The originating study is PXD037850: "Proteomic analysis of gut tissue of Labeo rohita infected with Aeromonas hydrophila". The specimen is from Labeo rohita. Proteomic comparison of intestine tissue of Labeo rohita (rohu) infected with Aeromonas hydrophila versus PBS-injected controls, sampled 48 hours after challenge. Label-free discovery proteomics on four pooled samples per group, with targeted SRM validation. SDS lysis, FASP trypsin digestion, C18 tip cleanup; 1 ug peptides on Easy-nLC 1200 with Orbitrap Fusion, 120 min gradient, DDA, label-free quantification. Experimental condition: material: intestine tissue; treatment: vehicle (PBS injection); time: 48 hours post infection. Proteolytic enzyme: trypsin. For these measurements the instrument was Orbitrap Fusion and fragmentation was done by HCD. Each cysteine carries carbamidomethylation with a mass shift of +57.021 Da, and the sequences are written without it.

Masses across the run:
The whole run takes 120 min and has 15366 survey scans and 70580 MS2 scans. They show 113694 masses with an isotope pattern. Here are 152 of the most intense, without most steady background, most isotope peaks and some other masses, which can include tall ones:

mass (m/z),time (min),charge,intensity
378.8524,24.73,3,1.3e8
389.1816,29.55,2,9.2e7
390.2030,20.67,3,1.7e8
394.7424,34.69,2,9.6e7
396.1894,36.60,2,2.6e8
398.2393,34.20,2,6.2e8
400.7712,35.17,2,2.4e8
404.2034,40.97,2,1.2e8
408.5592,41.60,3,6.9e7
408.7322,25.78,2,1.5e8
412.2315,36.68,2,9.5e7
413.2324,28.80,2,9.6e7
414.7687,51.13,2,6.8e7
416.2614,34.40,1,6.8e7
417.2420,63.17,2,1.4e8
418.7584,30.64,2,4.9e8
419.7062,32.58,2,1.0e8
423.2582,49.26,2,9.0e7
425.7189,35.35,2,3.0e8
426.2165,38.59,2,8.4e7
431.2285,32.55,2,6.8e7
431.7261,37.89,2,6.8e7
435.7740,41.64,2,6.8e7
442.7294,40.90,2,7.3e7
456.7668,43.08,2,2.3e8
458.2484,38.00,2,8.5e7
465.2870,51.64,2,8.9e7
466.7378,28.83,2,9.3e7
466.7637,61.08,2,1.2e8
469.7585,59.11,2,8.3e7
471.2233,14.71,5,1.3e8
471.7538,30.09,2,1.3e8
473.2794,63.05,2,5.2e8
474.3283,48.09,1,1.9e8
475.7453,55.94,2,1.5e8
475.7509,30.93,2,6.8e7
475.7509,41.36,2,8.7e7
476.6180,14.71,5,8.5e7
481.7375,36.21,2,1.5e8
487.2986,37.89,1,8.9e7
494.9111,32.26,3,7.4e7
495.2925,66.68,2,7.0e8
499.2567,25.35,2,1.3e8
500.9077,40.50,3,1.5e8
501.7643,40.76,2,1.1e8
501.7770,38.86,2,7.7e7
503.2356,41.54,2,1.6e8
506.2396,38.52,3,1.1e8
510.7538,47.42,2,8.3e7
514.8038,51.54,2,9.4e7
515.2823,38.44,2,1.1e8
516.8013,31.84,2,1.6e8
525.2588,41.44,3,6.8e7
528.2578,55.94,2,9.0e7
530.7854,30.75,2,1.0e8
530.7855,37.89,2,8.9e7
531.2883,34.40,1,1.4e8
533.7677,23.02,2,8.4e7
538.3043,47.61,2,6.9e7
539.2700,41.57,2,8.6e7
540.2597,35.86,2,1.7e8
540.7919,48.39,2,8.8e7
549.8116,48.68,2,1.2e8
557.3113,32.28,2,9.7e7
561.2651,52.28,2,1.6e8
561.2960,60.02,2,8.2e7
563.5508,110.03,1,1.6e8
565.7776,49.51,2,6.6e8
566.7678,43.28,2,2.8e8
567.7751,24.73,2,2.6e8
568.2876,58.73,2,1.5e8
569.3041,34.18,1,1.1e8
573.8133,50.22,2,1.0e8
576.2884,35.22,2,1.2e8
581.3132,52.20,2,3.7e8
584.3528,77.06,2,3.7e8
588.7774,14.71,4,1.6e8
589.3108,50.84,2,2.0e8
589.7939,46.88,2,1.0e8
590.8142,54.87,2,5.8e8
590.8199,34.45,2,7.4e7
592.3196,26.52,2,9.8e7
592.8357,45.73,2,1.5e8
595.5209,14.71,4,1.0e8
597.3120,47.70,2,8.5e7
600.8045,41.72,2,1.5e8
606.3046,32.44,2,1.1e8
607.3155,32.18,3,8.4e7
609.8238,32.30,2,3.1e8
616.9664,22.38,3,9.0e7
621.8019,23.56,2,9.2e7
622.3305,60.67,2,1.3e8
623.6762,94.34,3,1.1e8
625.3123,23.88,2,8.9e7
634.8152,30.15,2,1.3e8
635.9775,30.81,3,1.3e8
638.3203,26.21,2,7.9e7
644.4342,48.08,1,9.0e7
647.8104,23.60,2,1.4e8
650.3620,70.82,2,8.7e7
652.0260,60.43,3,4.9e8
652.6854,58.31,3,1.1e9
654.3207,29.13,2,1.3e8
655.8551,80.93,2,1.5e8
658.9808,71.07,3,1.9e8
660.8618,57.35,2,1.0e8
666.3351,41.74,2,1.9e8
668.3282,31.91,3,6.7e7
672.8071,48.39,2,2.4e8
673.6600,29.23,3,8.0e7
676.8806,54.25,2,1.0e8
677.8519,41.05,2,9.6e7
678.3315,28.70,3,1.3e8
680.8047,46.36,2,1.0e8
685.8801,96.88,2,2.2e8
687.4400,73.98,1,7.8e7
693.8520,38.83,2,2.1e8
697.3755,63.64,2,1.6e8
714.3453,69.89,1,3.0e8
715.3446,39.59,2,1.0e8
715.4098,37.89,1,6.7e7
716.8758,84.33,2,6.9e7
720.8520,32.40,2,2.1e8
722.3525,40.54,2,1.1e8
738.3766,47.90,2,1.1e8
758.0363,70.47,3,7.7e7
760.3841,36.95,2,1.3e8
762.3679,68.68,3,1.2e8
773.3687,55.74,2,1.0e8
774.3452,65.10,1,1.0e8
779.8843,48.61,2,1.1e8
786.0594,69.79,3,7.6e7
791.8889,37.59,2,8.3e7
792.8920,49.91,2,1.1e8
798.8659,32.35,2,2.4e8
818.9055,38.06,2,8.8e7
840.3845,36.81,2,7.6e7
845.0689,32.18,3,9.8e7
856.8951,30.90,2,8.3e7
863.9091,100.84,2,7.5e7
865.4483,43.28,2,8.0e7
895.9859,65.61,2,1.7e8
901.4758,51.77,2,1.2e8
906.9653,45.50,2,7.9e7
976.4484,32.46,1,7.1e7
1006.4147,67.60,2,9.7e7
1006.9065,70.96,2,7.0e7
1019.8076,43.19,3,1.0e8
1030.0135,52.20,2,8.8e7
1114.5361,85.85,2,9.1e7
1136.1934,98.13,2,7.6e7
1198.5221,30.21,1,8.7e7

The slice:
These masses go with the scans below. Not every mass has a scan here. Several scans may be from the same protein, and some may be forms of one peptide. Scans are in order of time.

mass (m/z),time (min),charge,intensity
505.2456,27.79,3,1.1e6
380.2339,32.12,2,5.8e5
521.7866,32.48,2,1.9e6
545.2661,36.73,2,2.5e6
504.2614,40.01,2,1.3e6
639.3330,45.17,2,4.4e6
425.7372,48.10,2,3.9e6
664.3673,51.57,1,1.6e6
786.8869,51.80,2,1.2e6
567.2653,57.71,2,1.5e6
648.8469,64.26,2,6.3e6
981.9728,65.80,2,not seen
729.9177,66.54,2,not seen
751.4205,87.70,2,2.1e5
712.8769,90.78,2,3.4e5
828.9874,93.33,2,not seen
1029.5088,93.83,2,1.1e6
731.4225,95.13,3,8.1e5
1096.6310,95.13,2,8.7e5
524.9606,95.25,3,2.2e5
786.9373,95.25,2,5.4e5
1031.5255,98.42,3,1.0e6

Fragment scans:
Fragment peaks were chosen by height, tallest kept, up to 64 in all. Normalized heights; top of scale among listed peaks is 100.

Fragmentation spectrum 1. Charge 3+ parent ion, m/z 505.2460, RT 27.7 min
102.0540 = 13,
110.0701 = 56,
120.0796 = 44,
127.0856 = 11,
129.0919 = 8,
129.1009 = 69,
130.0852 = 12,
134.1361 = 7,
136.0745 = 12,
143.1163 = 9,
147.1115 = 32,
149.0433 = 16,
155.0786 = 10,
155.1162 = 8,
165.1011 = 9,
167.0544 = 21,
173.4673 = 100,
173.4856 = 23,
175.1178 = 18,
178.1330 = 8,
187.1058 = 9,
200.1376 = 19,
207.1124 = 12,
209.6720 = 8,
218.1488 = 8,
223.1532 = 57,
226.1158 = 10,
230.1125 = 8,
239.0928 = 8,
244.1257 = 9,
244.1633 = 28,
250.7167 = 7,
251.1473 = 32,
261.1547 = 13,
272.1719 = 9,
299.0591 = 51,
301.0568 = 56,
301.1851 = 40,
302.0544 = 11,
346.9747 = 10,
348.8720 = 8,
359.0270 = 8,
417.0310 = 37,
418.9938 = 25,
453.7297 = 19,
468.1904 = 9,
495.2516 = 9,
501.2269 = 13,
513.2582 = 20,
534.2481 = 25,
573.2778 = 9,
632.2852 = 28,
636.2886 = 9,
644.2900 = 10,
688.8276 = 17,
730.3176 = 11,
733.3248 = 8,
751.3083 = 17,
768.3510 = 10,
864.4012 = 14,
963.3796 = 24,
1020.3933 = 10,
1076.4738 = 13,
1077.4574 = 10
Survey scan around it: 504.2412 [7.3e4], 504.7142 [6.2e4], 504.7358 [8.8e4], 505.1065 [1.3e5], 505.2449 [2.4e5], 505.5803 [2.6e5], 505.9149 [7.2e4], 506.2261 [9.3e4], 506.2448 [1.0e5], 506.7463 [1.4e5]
ID: HIFATCRDPDGPK (99%)
Peak identities: 110.07 (Imm-H) | 120.08 (Imm-F) | 129.10 (y1-H2O) | 130.09 (y1-NH3) | 147.11 (y1) | 223.15 (a2) | 244.16 (y2) | 251.15 (b2) | 301.19 (y3) | 495.25 (y5-H2O) | 501.23 (b8++) | 513.26 (y5) | 632.29 (y11++) | 688.83 (y12++) | 730.32 (b6)

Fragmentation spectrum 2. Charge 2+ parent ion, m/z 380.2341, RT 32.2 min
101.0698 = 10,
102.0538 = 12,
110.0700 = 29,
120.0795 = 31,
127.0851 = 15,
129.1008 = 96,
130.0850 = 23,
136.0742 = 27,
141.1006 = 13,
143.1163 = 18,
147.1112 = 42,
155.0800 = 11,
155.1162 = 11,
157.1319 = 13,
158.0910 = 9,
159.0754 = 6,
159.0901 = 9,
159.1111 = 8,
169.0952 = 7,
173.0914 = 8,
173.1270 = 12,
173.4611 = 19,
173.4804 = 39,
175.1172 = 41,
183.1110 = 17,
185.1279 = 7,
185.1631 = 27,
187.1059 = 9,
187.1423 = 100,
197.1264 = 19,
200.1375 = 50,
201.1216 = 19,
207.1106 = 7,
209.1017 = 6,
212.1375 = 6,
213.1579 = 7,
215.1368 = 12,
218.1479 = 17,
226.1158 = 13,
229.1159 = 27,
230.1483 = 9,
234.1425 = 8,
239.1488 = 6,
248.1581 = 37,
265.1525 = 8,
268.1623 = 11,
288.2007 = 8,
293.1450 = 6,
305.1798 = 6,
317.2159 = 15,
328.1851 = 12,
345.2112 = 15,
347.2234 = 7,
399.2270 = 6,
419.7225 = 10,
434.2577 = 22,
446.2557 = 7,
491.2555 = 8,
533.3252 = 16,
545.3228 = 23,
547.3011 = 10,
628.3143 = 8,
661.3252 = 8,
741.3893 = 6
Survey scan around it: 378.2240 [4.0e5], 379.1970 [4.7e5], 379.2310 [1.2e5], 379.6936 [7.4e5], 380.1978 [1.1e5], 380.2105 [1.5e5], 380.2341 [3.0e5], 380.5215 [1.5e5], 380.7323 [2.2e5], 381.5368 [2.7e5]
ID: TIVEVAK (90%)
Peak identities: 102.05 (Imm-E) | 129.10 (y1-H2O) | 130.09 (y1-NH3) | 147.11 (y1) | 187.14 (a2) | 197.13 (b2-H2O) | 200.14 (y2-H2O) | 201.12 (y2-NH3) | 215.14 (b2) | 218.15 (y2) | 317.22 (y3) | 328.19 (internal-VEV) | 446.26 (y4) | 545.32 (y5)

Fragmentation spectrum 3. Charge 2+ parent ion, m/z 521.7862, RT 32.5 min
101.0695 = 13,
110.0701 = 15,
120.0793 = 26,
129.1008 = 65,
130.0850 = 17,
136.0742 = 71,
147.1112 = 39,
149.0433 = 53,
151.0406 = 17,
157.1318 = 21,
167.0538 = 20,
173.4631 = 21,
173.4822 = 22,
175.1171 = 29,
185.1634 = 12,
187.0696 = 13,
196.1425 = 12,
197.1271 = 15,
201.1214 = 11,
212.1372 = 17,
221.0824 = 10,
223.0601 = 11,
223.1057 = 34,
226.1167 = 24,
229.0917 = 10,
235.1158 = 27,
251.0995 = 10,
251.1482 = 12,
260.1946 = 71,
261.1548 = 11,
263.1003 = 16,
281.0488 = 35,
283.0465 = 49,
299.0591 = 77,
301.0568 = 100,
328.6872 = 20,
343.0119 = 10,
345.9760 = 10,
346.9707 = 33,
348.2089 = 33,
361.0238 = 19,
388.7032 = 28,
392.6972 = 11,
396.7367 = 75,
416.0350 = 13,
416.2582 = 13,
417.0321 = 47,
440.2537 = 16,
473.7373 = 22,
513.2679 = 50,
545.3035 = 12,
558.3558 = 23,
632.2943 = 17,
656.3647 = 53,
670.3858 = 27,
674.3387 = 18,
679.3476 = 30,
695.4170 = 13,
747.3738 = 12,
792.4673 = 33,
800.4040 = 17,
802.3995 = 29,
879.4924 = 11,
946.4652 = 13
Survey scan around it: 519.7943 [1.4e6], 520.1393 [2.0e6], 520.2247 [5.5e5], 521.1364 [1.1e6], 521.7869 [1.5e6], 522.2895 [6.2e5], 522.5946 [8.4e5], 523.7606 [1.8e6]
ID: YSPHLLANK (99%)
Peak identities: 110.07 (Imm-H) | 129.10 (y1-H2O) | 130.09 (y1-NH3) | 136.07 (Imm-Y) | 147.11 (y1) | 223.11 (a2) | 251.10 (b2) | 261.15 (y2) | 348.21 (y6++) | 396.74 (y7++) | 440.25 (y8++) | 513.27 (prec-NH3++) | 558.36 (y5) | 695.42 (y6) | 792.47 (y7) | 879.49 (y8)

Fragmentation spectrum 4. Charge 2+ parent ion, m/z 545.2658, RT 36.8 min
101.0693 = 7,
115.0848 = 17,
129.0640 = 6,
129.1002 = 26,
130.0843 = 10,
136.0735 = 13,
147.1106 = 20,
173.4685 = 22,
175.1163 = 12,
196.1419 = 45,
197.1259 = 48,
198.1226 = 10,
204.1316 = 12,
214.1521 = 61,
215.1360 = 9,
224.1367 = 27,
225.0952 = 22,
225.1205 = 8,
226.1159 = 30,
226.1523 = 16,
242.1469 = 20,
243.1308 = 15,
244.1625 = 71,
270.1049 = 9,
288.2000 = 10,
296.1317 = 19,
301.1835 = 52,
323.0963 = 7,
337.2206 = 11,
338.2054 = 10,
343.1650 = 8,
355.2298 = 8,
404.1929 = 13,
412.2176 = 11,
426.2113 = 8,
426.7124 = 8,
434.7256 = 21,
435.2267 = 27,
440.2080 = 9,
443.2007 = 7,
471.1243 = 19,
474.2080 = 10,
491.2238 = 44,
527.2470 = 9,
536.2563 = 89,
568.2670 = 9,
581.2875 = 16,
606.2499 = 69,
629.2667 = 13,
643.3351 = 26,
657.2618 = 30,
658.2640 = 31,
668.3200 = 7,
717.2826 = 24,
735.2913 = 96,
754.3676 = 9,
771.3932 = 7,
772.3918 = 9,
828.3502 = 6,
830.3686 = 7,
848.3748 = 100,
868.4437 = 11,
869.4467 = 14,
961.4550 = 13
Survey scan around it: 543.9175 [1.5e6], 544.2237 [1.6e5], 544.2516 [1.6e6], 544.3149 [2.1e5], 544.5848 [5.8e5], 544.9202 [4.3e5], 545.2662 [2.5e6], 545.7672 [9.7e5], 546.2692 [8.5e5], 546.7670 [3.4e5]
ID: QLLEDSCPK (99%)
Peak identities: 101.07 (a1) | 129.10 (y1-H2O) | 130.08 (y1-NH3) | 147.11 (y1) | 214.15 (a2) | 215.14 (internal-LE-CO) | 224.14 (b2-H2O) | 225.12 (b2-NH3) | 226.15 (y2-H2O) | 242.15 (b2) | 243.13 (internal-LE) | 244.16 (y2) | 337.22 (b3-H2O) | 338.21 (b3-NH3) | 355.23 (b3) | 404.19 (y3) | 491.22 (y4) | 536.26 (prec-H2O++) | 581.29 (b5-H2O) | 606.25 (y5) | 668.32 (b6-H2O) | 717.28 (y6-H2O) | 735.29 (y6) | 828.35 (b7-H2O) | 830.37 (y7-H2O) | 848.37 (y7) | 961.46 (y8)

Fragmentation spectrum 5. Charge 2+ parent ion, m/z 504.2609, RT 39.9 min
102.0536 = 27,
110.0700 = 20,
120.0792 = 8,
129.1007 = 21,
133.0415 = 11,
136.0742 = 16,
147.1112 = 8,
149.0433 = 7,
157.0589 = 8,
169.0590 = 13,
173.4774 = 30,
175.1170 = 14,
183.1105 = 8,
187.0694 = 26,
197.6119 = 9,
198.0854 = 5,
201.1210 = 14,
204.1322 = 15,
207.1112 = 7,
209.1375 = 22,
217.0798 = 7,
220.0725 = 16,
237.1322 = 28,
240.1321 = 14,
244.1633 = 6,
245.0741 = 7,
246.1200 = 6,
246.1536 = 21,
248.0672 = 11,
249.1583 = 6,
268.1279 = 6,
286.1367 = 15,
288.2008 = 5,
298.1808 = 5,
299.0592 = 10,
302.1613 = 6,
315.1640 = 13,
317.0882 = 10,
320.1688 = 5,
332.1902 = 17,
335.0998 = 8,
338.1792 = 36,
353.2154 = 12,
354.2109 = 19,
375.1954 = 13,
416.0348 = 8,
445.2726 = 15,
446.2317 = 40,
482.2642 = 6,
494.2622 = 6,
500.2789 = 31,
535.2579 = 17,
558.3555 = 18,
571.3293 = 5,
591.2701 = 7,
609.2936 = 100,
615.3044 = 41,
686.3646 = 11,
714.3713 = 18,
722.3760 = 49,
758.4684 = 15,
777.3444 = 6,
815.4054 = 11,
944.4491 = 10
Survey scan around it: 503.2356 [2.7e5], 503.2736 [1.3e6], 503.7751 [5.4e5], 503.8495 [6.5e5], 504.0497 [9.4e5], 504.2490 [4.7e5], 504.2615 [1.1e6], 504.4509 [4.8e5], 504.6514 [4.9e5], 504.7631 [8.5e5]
ID: EGVIYAEAR (99%)
Peak identities: 102.05 (a1) | 136.07 (Imm-Y) | 169.06 (b2-H2O) | 175.12 (y1) | 187.07 (b2) | 246.15 (y2) | 268.13 (b3-H2O) | 286.14 (b3) | 375.20 (y3) | 446.23 (y4) | 609.29 (y5) | 615.30 (b6-H2O) | 722.38 (y6)

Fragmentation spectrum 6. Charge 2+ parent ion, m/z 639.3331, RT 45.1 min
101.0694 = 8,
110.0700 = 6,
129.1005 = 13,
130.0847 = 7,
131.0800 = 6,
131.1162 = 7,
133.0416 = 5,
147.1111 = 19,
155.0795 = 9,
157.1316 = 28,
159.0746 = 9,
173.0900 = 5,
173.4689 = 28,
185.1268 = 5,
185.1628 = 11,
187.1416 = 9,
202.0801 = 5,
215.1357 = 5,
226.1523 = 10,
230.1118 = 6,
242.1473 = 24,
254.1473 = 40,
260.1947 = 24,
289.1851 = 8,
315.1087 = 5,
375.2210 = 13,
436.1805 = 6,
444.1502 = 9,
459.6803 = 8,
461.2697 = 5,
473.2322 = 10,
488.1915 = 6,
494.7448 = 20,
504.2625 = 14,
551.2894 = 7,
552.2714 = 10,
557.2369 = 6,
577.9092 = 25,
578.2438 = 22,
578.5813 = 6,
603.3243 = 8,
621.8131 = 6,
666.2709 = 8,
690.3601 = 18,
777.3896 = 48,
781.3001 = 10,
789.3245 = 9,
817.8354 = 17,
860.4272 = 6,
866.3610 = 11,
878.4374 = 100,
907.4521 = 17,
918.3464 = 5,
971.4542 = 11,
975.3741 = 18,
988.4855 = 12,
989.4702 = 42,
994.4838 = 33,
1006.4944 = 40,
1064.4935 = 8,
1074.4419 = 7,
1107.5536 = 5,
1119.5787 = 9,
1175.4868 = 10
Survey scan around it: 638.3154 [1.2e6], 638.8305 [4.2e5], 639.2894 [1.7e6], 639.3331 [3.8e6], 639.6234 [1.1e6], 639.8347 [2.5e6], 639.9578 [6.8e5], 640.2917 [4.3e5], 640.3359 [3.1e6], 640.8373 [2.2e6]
ID: GTIQTSSVEDLK (99%)
Peak identities: 101.07 (Imm-Q) | 129.10 (y1-H2O) | 130.08 (y1-NH3) | 131.08 (a2) | 147.11 (y1) | 159.07 (b2) | 187.14 (internal-TI-CO) | 215.14 (internal-TI) | 230.11 (internal-QT) | 242.15 (internal-IQ) | 254.15 (b3-H2O) | 260.19 (y2) | 375.22 (y3) | 494.74 (y9-H2O++) | 504.26 (y4) | 551.29 (y10-H2O++) | 603.32 (y5) | 690.36 (y6) | 777.39 (y7) | 860.43 (y8-H2O) | 878.44 (y8) | 988.49 (y9-H2O) | 989.47 (y9-NH3) | 1006.49 (y9) | 1119.58 (y10)
Probable second peptide in the scan: AIPGCELTVGHDTECEK (3+), giving 185.13 (b2) | 436.18 (y3) | 666.27 (y5) | 781.30 (y6) | 918.35 (y7) | 975.37 (y8) | 1074.44 (y9) | 1175.49 (y10)

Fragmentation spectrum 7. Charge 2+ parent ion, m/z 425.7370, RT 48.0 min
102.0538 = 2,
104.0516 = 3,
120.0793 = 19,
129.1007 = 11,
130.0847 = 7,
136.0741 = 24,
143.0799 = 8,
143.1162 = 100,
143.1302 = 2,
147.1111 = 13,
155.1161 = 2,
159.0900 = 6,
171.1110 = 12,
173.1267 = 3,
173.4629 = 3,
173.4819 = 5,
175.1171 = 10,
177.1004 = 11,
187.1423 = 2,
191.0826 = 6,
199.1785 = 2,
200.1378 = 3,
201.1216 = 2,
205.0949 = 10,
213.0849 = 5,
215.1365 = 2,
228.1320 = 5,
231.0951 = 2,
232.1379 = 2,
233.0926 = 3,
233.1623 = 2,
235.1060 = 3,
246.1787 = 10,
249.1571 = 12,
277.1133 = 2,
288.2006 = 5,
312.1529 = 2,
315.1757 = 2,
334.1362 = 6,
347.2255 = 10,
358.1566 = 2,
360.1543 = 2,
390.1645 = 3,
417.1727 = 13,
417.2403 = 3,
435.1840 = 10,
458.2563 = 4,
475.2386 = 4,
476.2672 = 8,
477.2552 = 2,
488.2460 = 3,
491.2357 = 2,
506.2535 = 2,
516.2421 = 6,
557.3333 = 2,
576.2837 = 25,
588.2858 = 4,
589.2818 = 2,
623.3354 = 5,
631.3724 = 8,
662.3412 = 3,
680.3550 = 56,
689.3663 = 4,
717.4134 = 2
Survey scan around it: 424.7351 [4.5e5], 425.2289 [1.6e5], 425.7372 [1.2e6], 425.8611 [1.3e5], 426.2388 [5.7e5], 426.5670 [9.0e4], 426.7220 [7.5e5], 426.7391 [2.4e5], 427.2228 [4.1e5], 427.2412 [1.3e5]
ID: GLGFETVK (99%)
Peak identities: 102.05 (Imm-E) | 120.08 (Imm-F) | 129.10 (y1-H2O) | 130.08 (y1-NH3) | 143.12 (a2) | 147.11 (y1) | 171.11 (b2) | 173.13 (internal-TV-CO) | 177.10 (internal-GF-CO) | 200.14 (a3) | 201.12 (internal-TV) | 205.09 (internal-GF) | 213.08 (internal-ET-H2O) | 228.13 (b3) | 231.10 (internal-ET) | 246.18 (y2) | 277.11 (internal-FE) | 334.14 (internal-GFE) | 347.23 (y3) | 435.18 (internal-GFET) | 458.26 (y4-H2O) | 476.27 (y4) | 623.34 (y5) | 662.34 (y6-H2O) | 680.36 (y6)

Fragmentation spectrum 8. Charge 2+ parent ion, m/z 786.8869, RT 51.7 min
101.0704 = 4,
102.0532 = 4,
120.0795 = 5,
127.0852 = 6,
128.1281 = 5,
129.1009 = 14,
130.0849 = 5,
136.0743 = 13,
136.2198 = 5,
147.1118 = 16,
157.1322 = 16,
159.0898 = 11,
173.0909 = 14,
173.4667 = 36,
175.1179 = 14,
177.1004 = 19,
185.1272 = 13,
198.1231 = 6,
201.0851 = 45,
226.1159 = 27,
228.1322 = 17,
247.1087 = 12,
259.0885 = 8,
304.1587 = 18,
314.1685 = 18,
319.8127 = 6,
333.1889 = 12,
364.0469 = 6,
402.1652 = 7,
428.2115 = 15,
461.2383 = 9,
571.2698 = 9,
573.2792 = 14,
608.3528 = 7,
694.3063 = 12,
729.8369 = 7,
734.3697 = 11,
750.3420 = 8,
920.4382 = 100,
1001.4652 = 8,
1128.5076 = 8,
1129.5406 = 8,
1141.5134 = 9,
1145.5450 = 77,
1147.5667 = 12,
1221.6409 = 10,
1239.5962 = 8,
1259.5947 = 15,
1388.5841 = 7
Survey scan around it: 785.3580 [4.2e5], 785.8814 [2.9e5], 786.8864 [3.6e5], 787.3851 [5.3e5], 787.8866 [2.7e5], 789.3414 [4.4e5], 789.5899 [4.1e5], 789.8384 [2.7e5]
ID: AELNPQPQYIDER (99%)
Peak identities: 101.07 (Imm-Q) | 102.05 (Imm-E) | 136.07 (Imm-Y) | 173.09 (a2) | 175.12 (y1) | 198.12 (internal-PQ-CO) | 201.09 (b2) | 226.12 (internal-PQ) | 228.13 (internal-LN) | 304.16 (y2) | 314.17 (b3) | 428.21 (b4) | 573.28 (y9++) | 920.44 (y7) | 1145.55 (y9) | 1259.59 (y10)

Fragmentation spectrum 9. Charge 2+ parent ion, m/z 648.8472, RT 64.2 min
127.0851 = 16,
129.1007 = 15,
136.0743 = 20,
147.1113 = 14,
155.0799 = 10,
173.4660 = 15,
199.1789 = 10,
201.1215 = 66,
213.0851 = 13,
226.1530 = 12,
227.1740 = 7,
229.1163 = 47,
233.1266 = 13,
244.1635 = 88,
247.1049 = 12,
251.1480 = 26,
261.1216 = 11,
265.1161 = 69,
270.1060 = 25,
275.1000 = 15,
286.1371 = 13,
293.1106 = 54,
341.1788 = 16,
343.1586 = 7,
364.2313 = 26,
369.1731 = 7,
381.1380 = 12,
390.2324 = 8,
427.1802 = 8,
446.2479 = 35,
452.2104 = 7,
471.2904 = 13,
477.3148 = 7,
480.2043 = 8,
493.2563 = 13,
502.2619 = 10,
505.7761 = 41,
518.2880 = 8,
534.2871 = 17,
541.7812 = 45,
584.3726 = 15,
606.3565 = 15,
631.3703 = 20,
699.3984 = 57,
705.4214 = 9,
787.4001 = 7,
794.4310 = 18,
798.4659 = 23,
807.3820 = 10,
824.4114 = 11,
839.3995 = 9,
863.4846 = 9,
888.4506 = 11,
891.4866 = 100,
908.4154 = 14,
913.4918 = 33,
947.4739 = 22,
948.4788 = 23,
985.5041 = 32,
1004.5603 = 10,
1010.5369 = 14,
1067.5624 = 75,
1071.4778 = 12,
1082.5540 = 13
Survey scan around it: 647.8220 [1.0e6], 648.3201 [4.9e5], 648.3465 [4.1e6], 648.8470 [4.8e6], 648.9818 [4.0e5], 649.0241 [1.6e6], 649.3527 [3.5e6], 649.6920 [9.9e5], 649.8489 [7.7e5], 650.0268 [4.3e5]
ID: EYLPYLQTAAK (98%)
Peak identities: 129.10 (y1-H2O) | 136.07 (Imm-Y) | 147.11 (y1) | 201.12 (y2-NH3) | 265.12 (a2) | 275.10 (b2-H2O) | 293.11 (b2) | 390.23 (y4) | 446.25 (y8++) | 502.26 (internal-PYLQ) | 518.29 (y5) | 631.37 (y6) | 794.43 (y7) | 891.49 (y8) | 1004.56 (y9)
Probable second peptide in the scan: LHIIEVGTPPTGNQPFPK (3+), giving 244.16 (y2) | 251.15 (b2) | 364.23 (b3) | 477.31 (b4) | 606.36 (b5) | 705.42 (b6) | 787.40 (y7) | 863.48 (b8) | 888.45 (y8) | 985.50 (y9) | 1082.55 (y10)

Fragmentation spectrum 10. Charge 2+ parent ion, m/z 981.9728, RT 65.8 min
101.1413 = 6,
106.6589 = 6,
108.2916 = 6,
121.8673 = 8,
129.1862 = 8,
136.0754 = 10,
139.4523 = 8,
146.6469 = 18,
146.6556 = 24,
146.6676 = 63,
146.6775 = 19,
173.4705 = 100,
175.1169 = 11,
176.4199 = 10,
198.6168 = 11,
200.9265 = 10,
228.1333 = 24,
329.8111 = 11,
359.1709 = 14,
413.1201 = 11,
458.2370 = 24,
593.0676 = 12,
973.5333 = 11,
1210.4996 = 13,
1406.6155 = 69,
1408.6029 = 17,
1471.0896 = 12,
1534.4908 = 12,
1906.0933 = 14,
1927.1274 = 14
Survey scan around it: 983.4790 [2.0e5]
ID: QVMVVPVGPTCEEYAQR (90%)
Peak identities: 136.08 (Imm-Y) | 175.12 (y1) | 228.13 (b2) | 359.17 (b3) | 458.24 (b4) | 1210.50 (y10) | 1406.62 (y12)

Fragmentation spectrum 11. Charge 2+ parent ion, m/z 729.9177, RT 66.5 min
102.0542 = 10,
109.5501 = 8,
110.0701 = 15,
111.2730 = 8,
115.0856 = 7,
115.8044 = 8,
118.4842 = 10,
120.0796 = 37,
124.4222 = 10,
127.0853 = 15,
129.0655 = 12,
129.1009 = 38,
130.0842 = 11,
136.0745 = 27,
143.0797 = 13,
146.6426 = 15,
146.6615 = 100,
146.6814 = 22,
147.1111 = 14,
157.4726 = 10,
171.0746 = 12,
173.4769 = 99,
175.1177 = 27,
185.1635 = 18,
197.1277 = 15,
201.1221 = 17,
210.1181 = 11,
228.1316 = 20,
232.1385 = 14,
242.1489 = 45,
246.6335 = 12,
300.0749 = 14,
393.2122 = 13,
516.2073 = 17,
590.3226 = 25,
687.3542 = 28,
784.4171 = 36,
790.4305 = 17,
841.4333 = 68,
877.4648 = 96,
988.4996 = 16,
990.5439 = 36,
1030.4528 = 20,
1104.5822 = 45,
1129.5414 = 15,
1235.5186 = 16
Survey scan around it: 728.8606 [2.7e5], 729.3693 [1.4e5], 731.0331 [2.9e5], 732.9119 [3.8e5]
ID: AAVINISTVGGSITR (99%)
Peak identities: 115.09 (a2) | 143.08 (b2) | 175.12 (y1) | 242.15 (b3) | 590.32 (y6) | 790.43 (y8) | 877.46 (y9) | 990.54 (y10) | 1104.58 (y11)

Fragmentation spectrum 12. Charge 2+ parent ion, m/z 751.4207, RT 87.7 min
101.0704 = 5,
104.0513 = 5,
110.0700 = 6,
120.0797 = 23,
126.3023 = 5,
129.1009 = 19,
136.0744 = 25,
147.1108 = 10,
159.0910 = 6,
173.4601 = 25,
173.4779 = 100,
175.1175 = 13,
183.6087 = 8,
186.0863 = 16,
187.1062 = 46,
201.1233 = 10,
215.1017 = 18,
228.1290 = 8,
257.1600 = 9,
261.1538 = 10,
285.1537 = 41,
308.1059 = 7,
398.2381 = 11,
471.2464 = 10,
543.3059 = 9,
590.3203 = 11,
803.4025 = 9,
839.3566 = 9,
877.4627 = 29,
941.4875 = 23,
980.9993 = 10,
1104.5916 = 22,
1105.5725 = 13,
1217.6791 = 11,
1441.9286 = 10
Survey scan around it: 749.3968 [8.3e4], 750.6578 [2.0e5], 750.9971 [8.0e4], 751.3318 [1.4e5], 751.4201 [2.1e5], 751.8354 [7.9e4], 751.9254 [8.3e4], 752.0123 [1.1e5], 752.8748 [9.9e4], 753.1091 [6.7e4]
ID: (carb)-AAVINISTVGGSITR (40%); something else (60%)
Peak identities: 175.12 (y1) | 186.09 (b2) | 257.16 (a3) | 285.15 (b3) | 398.24 (b4) | 590.32 (y6) | 877.46 (y9) | 1104.59 (y11) | 1217.68 (y12)

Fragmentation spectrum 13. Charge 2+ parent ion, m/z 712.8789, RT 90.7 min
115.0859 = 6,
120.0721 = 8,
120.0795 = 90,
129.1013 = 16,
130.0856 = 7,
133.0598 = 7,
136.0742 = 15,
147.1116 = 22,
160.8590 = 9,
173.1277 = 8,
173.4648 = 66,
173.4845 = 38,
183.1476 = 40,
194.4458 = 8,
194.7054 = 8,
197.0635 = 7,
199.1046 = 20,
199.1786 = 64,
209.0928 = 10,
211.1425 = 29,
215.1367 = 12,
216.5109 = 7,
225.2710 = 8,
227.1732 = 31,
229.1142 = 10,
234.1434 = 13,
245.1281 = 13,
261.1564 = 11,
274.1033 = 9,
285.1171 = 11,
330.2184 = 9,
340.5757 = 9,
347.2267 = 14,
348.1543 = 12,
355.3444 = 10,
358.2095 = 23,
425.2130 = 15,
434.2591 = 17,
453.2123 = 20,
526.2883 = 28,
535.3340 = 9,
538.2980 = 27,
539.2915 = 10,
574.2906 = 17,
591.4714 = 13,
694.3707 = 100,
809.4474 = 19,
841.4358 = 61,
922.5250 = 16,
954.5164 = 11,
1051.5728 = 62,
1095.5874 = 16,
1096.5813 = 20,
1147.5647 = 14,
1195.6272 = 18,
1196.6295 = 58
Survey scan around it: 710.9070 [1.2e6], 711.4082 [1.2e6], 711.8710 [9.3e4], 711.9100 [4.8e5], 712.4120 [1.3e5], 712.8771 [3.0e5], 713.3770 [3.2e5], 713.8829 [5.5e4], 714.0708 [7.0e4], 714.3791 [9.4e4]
ID: EPFPLFPYSISK (99%)
Peak identities: 120.08 (Imm-F) | 129.10 (y1-H2O) | 130.09 (y1-NH3) | 136.07 (Imm-Y) | 147.11 (y1) | 199.10 (a2) | 209.09 (b2-H2O) | 234.14 (y2) | 347.23 (y3) | 348.15 (internal-PYS) | 358.21 (internal-FPL) | 434.26 (y4) | 453.21 (b4-H2O) | 526.29 (y9++) | 694.37 (y6) | 841.44 (y7) | 954.52 (y8) | 1051.57 (y9)

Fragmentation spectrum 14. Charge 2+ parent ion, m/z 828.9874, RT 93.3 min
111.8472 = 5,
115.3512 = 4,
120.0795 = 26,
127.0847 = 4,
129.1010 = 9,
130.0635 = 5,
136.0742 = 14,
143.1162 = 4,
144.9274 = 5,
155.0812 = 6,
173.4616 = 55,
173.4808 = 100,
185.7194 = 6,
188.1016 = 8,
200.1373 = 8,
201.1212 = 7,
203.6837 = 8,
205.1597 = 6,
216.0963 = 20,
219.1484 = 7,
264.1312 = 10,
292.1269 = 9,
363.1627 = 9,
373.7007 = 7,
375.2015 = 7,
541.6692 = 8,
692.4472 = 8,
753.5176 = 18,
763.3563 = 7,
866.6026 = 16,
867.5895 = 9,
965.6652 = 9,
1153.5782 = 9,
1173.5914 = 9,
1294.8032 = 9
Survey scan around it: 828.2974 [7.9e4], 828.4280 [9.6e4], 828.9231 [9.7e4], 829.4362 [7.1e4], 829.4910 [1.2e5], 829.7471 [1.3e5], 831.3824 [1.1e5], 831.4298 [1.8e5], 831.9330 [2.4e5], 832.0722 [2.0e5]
ID: NTFNTNVIGPLLIIK (90%)
Peak identities: 120.08 (Imm-F) | 129.10 (y1-H2O) | 188.10 (a2) | 216.10 (b2) | 363.16 (b3) | 753.52 (y7) | 866.60 (y8) | 965.67 (y9) | 1153.58 (b11-H2O) | 1294.80 (y12)

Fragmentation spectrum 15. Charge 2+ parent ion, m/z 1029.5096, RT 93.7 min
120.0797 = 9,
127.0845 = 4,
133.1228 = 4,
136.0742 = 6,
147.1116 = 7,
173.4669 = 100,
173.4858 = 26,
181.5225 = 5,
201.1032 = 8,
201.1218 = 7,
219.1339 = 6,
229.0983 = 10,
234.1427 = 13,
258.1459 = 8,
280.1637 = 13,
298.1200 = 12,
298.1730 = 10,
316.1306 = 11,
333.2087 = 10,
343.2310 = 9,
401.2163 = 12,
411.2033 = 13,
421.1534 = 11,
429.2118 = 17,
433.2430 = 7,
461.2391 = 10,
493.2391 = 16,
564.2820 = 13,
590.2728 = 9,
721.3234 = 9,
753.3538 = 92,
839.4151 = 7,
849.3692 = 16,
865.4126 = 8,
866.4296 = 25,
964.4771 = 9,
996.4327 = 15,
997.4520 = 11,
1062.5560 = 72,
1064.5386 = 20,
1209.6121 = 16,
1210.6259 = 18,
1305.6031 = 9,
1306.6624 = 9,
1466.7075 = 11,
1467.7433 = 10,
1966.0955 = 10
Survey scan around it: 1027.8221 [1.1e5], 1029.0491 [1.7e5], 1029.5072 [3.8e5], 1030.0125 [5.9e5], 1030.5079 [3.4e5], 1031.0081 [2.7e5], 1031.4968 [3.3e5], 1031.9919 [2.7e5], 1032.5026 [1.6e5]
ID: MPSLYEQFPVLPYCVSK (99%)
Peak identities: 120.08 (Imm-F) | 136.07 (Imm-Y) | 147.11 (y1) | 201.10 (a2) | 201.12 (internal-SL) | 229.10 (b2) | 234.14 (y2) | 280.16 (internal-PSL-H2O) | 298.12 (b3-H2O) | 298.17 (internal-PSL) | 316.13 (b3) | 333.21 (y3) | 401.22 (a4) | 411.20 (b4-H2O) | 421.15 (internal-PYC) | 429.21 (b4) | 493.24 (y4) | 590.27 (internal-PSLYE) | 721.32 (b6) | 753.35 (y6) | 849.37 (b7) | 866.43 (y7) | 996.43 (b8) | 1062.56 (y9) | 1209.61 (y10) | 1210.63 (y10 iso1) | 1466.71 (y12)

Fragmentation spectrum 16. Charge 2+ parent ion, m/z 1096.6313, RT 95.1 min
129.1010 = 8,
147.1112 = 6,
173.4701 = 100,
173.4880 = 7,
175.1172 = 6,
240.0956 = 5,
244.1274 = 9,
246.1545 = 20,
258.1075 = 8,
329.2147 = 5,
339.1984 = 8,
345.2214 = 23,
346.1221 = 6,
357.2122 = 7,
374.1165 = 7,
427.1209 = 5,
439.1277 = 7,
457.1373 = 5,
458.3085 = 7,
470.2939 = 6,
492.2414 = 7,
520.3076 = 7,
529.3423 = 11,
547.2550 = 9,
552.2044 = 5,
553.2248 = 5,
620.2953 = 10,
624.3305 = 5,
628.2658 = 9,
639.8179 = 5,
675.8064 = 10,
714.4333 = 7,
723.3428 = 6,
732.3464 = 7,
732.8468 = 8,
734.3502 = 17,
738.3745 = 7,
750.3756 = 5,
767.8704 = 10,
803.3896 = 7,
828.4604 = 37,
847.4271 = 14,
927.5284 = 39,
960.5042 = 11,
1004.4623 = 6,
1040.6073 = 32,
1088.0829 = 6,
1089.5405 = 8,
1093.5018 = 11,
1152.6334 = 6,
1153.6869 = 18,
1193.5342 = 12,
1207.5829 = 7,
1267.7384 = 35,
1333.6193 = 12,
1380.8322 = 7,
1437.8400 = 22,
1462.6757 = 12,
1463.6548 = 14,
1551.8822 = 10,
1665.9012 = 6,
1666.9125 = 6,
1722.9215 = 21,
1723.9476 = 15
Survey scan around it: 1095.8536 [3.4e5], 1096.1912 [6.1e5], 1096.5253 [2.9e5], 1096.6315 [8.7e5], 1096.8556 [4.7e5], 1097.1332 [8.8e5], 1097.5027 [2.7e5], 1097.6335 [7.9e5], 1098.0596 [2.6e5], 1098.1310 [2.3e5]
ID: VGSLLGNNGLNLLVNNAAIVAR (99%)
Peak identities: 129.10 (a2) | 175.12 (y1) | 244.13 (b3) | 246.15 (y2) | 329.21 (a4) | 339.20 (b4-H2O) | 345.22 (y3) | 357.21 (b4) | 458.31 (y4) | 470.29 (b5) | 529.34 (y5) | 624.33 (b7-NH3) | 738.37 (b8-NH3) | 828.46 (y8) | 927.53 (y9) | 1040.61 (y10) | 1152.63 (b12) | 1153.69 (y11) | 1267.74 (y12) | 1380.83 (y13) | 1437.84 (y14) | 1551.88 (y15)

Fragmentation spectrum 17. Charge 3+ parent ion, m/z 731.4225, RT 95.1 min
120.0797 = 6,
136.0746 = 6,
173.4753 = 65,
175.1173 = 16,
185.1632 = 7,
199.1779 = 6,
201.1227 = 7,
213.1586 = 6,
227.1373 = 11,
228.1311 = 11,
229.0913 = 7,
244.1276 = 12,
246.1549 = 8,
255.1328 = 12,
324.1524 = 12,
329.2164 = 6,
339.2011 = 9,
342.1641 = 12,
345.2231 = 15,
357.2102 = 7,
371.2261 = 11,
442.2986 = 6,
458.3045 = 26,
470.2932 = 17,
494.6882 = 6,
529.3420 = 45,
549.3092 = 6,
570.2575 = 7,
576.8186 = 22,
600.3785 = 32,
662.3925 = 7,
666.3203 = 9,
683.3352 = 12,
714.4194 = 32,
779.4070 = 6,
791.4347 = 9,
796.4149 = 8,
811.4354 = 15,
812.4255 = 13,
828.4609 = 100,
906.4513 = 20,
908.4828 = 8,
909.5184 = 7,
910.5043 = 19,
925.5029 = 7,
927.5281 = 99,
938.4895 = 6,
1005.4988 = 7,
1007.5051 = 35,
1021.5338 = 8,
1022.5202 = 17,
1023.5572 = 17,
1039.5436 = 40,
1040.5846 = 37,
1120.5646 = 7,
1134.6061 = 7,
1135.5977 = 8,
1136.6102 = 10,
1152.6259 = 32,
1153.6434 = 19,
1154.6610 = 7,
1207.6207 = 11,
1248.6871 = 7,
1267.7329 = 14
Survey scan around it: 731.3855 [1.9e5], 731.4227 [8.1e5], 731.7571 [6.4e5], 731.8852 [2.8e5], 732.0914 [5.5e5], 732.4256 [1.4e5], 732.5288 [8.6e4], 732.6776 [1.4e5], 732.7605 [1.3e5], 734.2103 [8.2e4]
Same neutral mass as scan 16, in a different charge state and at about the same time. Shared peaks include scan 16's y1, y2, y3, y4, y5, y8, y9 and y12.
ID: VGSLLGNNGLNLLVNNAAIVAR (99%)
Peak identities: 175.12 (y1) | 185.16 (internal-LV-CO) | 201.12 (internal-SL) | 213.16 (internal-LV) | 228.13 (internal-LN) | 229.09 (internal-NN) | 244.13 (b3) | 246.15 (y2) | 329.22 (a4) | 339.20 (b4-H2O) | 345.22 (y3) | 357.21 (b4) | 371.23 (internal-GSLL) | 442.30 (a5) | 458.30 (y4) | 470.29 (b5) | 529.34 (y5) | 600.38 (y6) | 714.42 (y7) | 811.44 (y8-NH3) | 812.43 (b9) | 828.46 (y8) | 908.48 (b10-NH3) | 910.50 (y9-NH3) | 925.50 (b10) | 927.53 (y9) | 1021.53 (b11-H2O) | 1022.52 (b11-NH3) | 1039.54 (b11) | 1134.61 (b12-H2O) | 1135.60 (b12-NH3) | 1136.61 (b12-NH3 iso1) | 1152.63 (b12) | 1248.69 (b13-NH3) | 1267.73 (y12)

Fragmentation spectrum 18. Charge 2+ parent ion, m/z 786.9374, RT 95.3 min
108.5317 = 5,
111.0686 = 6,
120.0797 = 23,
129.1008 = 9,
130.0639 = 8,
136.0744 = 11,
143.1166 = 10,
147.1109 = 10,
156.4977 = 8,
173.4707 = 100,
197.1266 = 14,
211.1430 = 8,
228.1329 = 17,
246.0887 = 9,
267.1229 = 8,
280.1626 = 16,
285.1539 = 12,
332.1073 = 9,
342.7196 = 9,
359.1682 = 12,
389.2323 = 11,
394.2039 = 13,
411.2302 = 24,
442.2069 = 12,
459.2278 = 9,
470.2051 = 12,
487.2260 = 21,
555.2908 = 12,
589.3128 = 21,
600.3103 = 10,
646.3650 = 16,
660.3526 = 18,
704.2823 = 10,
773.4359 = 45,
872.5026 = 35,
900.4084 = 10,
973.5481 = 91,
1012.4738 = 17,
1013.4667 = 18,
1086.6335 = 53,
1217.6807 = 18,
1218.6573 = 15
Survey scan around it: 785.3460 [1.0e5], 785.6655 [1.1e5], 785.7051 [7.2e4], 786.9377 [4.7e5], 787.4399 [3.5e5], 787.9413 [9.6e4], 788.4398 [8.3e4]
ID: AGLNMLTVLAAEELK (99%)
Peak identities: 129.10 (y1-H2O) | 147.11 (y1) | 228.13 (internal-LN) | 246.09 (internal-NM) | 285.15 (internal-GLN) | 389.23 (y3) | 470.21 (b5-NH3) | 487.23 (b5) | 589.31 (y5) | 600.31 (b6) | 660.35 (y6) | 773.44 (y7) | 872.50 (y8) | 973.55 (y9) | 1086.63 (y10) | 1217.68 (y11)

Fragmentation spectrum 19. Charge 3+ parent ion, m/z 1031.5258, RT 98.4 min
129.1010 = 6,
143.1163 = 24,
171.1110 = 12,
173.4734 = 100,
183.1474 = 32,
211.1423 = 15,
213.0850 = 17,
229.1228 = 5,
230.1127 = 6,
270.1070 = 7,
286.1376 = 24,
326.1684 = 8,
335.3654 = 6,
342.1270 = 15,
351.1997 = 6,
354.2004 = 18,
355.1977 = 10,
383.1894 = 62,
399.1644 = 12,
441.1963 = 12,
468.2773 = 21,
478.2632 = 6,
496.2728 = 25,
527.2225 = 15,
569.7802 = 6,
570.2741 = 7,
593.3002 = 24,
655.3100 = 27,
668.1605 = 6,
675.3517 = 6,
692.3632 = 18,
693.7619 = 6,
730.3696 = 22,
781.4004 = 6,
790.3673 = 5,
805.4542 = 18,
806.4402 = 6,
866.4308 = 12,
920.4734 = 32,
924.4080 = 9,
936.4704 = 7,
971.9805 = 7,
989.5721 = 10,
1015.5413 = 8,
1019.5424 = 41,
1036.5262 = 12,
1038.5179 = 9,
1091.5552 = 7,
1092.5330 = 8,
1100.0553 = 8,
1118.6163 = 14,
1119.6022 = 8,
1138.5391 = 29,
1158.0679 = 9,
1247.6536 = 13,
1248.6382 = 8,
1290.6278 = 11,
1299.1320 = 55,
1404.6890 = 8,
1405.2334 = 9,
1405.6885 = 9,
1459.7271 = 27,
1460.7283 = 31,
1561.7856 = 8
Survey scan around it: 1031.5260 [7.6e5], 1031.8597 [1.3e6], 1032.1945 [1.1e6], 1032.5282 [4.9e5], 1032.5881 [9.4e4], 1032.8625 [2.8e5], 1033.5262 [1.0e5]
ID: GLDPLPWDQKPGDITPDEVVDLVNQGFK (99%)
Peak identities: 129.10 (y1-H2O) | 143.12 (a2) | 171.11 (b2) | 183.15 (internal-PL-CO) | 211.14 (internal-PL) | 213.09 (internal-DP) | 270.11 (internal-PGD) | 286.14 (b3) | 326.17 (internal-LDP) | 342.13 (internal-PDE) | 351.20 (y3) | 355.20 (a4) | 383.19 (b4) | 399.16 (internal-PWD) | 441.20 (internal-PDEV) | 468.28 (a5) | 478.26 (b5-H2O) | 496.27 (b5) | 527.22 (internal-PWDQ) | 593.30 (y5) | 655.31 (internal-PWDQK) | 692.36 (y6) | 730.37 (y13++) | 805.45 (y7) | 920.47 (y8) | 936.47 (y25+++) | 971.98 (y18++) | 1019.54 (y9) | 1091.56 (y20-NH3++) | 1100.06 (y20++) | 1118.62 (y10) | 1290.63 (y23-NH3++) | 1299.13 (y23++) | 1459.73 (y13) | 1460.73 (y13 iso1)

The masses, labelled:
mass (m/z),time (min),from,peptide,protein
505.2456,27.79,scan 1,HIFATCRDPDGPK,C-factor-like protein (A0A498LEY8)
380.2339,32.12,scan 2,TIVEVAK,Adenosine deaminase (A0ABQ8LG94)
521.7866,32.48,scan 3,YSPHLLANK,Adenosine deaminase (A0ABQ8LG94)
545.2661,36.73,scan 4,QLLEDSCPK,C-factor-like protein (A0A498LEY8)
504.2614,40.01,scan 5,EGVIYAEAR,Adenosine deaminase (A0ABQ8LG94)
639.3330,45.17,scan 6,GTIQTSSVEDLK,C-factor-like protein (A0A498LEY8)
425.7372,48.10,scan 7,GLGFETVK,C-factor-like protein (A0A498LEY8)
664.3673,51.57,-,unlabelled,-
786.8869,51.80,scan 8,AELNPQPQYIDER,threonine--tRNA ligase (A0A498NQZ7)
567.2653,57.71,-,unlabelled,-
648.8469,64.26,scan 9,EYLPYLQTAAK,C-factor-like protein (A0A498LEY8)
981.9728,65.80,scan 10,QVMVVPVGPTCEEYAQR,threonine--tRNA ligase (A0A498NQZ7)
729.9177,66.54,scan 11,AAVINISTVGGSITR,C-factor-like protein (A0A498LEY8)
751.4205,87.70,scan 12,(carb)-AAVINISTVGGSITR (only a guess),"C-factor-like protein (A0A498LEY8), if the peptide is right"
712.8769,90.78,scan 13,EPFPLFPYSISK,C-factor-like protein (A0A498LEY8)
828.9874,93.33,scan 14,NTFNTNVIGPLLIIK,C-factor-like protein (A0A498LEY8)
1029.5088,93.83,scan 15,MPSLYEQFPVLPYCVSK,C-factor-like protein (A0A498LEY8)
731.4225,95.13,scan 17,VGSLLGNNGLNLLVNNAAIVAR,C-factor-like protein (A0A498LEY8)
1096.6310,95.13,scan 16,VGSLLGNNGLNLLVNNAAIVAR,C-factor-like protein (A0A498LEY8)
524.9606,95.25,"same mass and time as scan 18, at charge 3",AGLNMLTVLAAEELK,C-factor-like protein (A0A498LEY8)
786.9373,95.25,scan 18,AGLNMLTVLAAEELK,C-factor-like protein (A0A498LEY8)
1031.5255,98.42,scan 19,GLDPLPWDQKPGDITPDEVVDLVNQGFK,Adenosine deaminase (A0ABQ8LG94)

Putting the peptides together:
- Scans 1, 4, 6, 7, 9, 11, 13, 14, 15, 16, 17 and 18: 11 peptides of C-factor-like protein (ROHU_034259, A0A498LEY8). These scans cover residues 82-103, 318-330, 528-544, 615-652, 664-710 and 1290-1301 of its 1366 residues. Scan 12 may belong here too.
- Scans 2, 3, 5 and 19: 4 peptides of Adenosine deaminase (H4Q32_015717, A0ABQ8LG94). These scans cover residues 26-32 and 93-138 of its 341 residues.
- Scans 8 and 10: 2 peptides of threonine--tRNA ligase (ROHU_004160, A0A498NQZ7). These scans cover residues 40-52 and 598-614 of its 701 residues.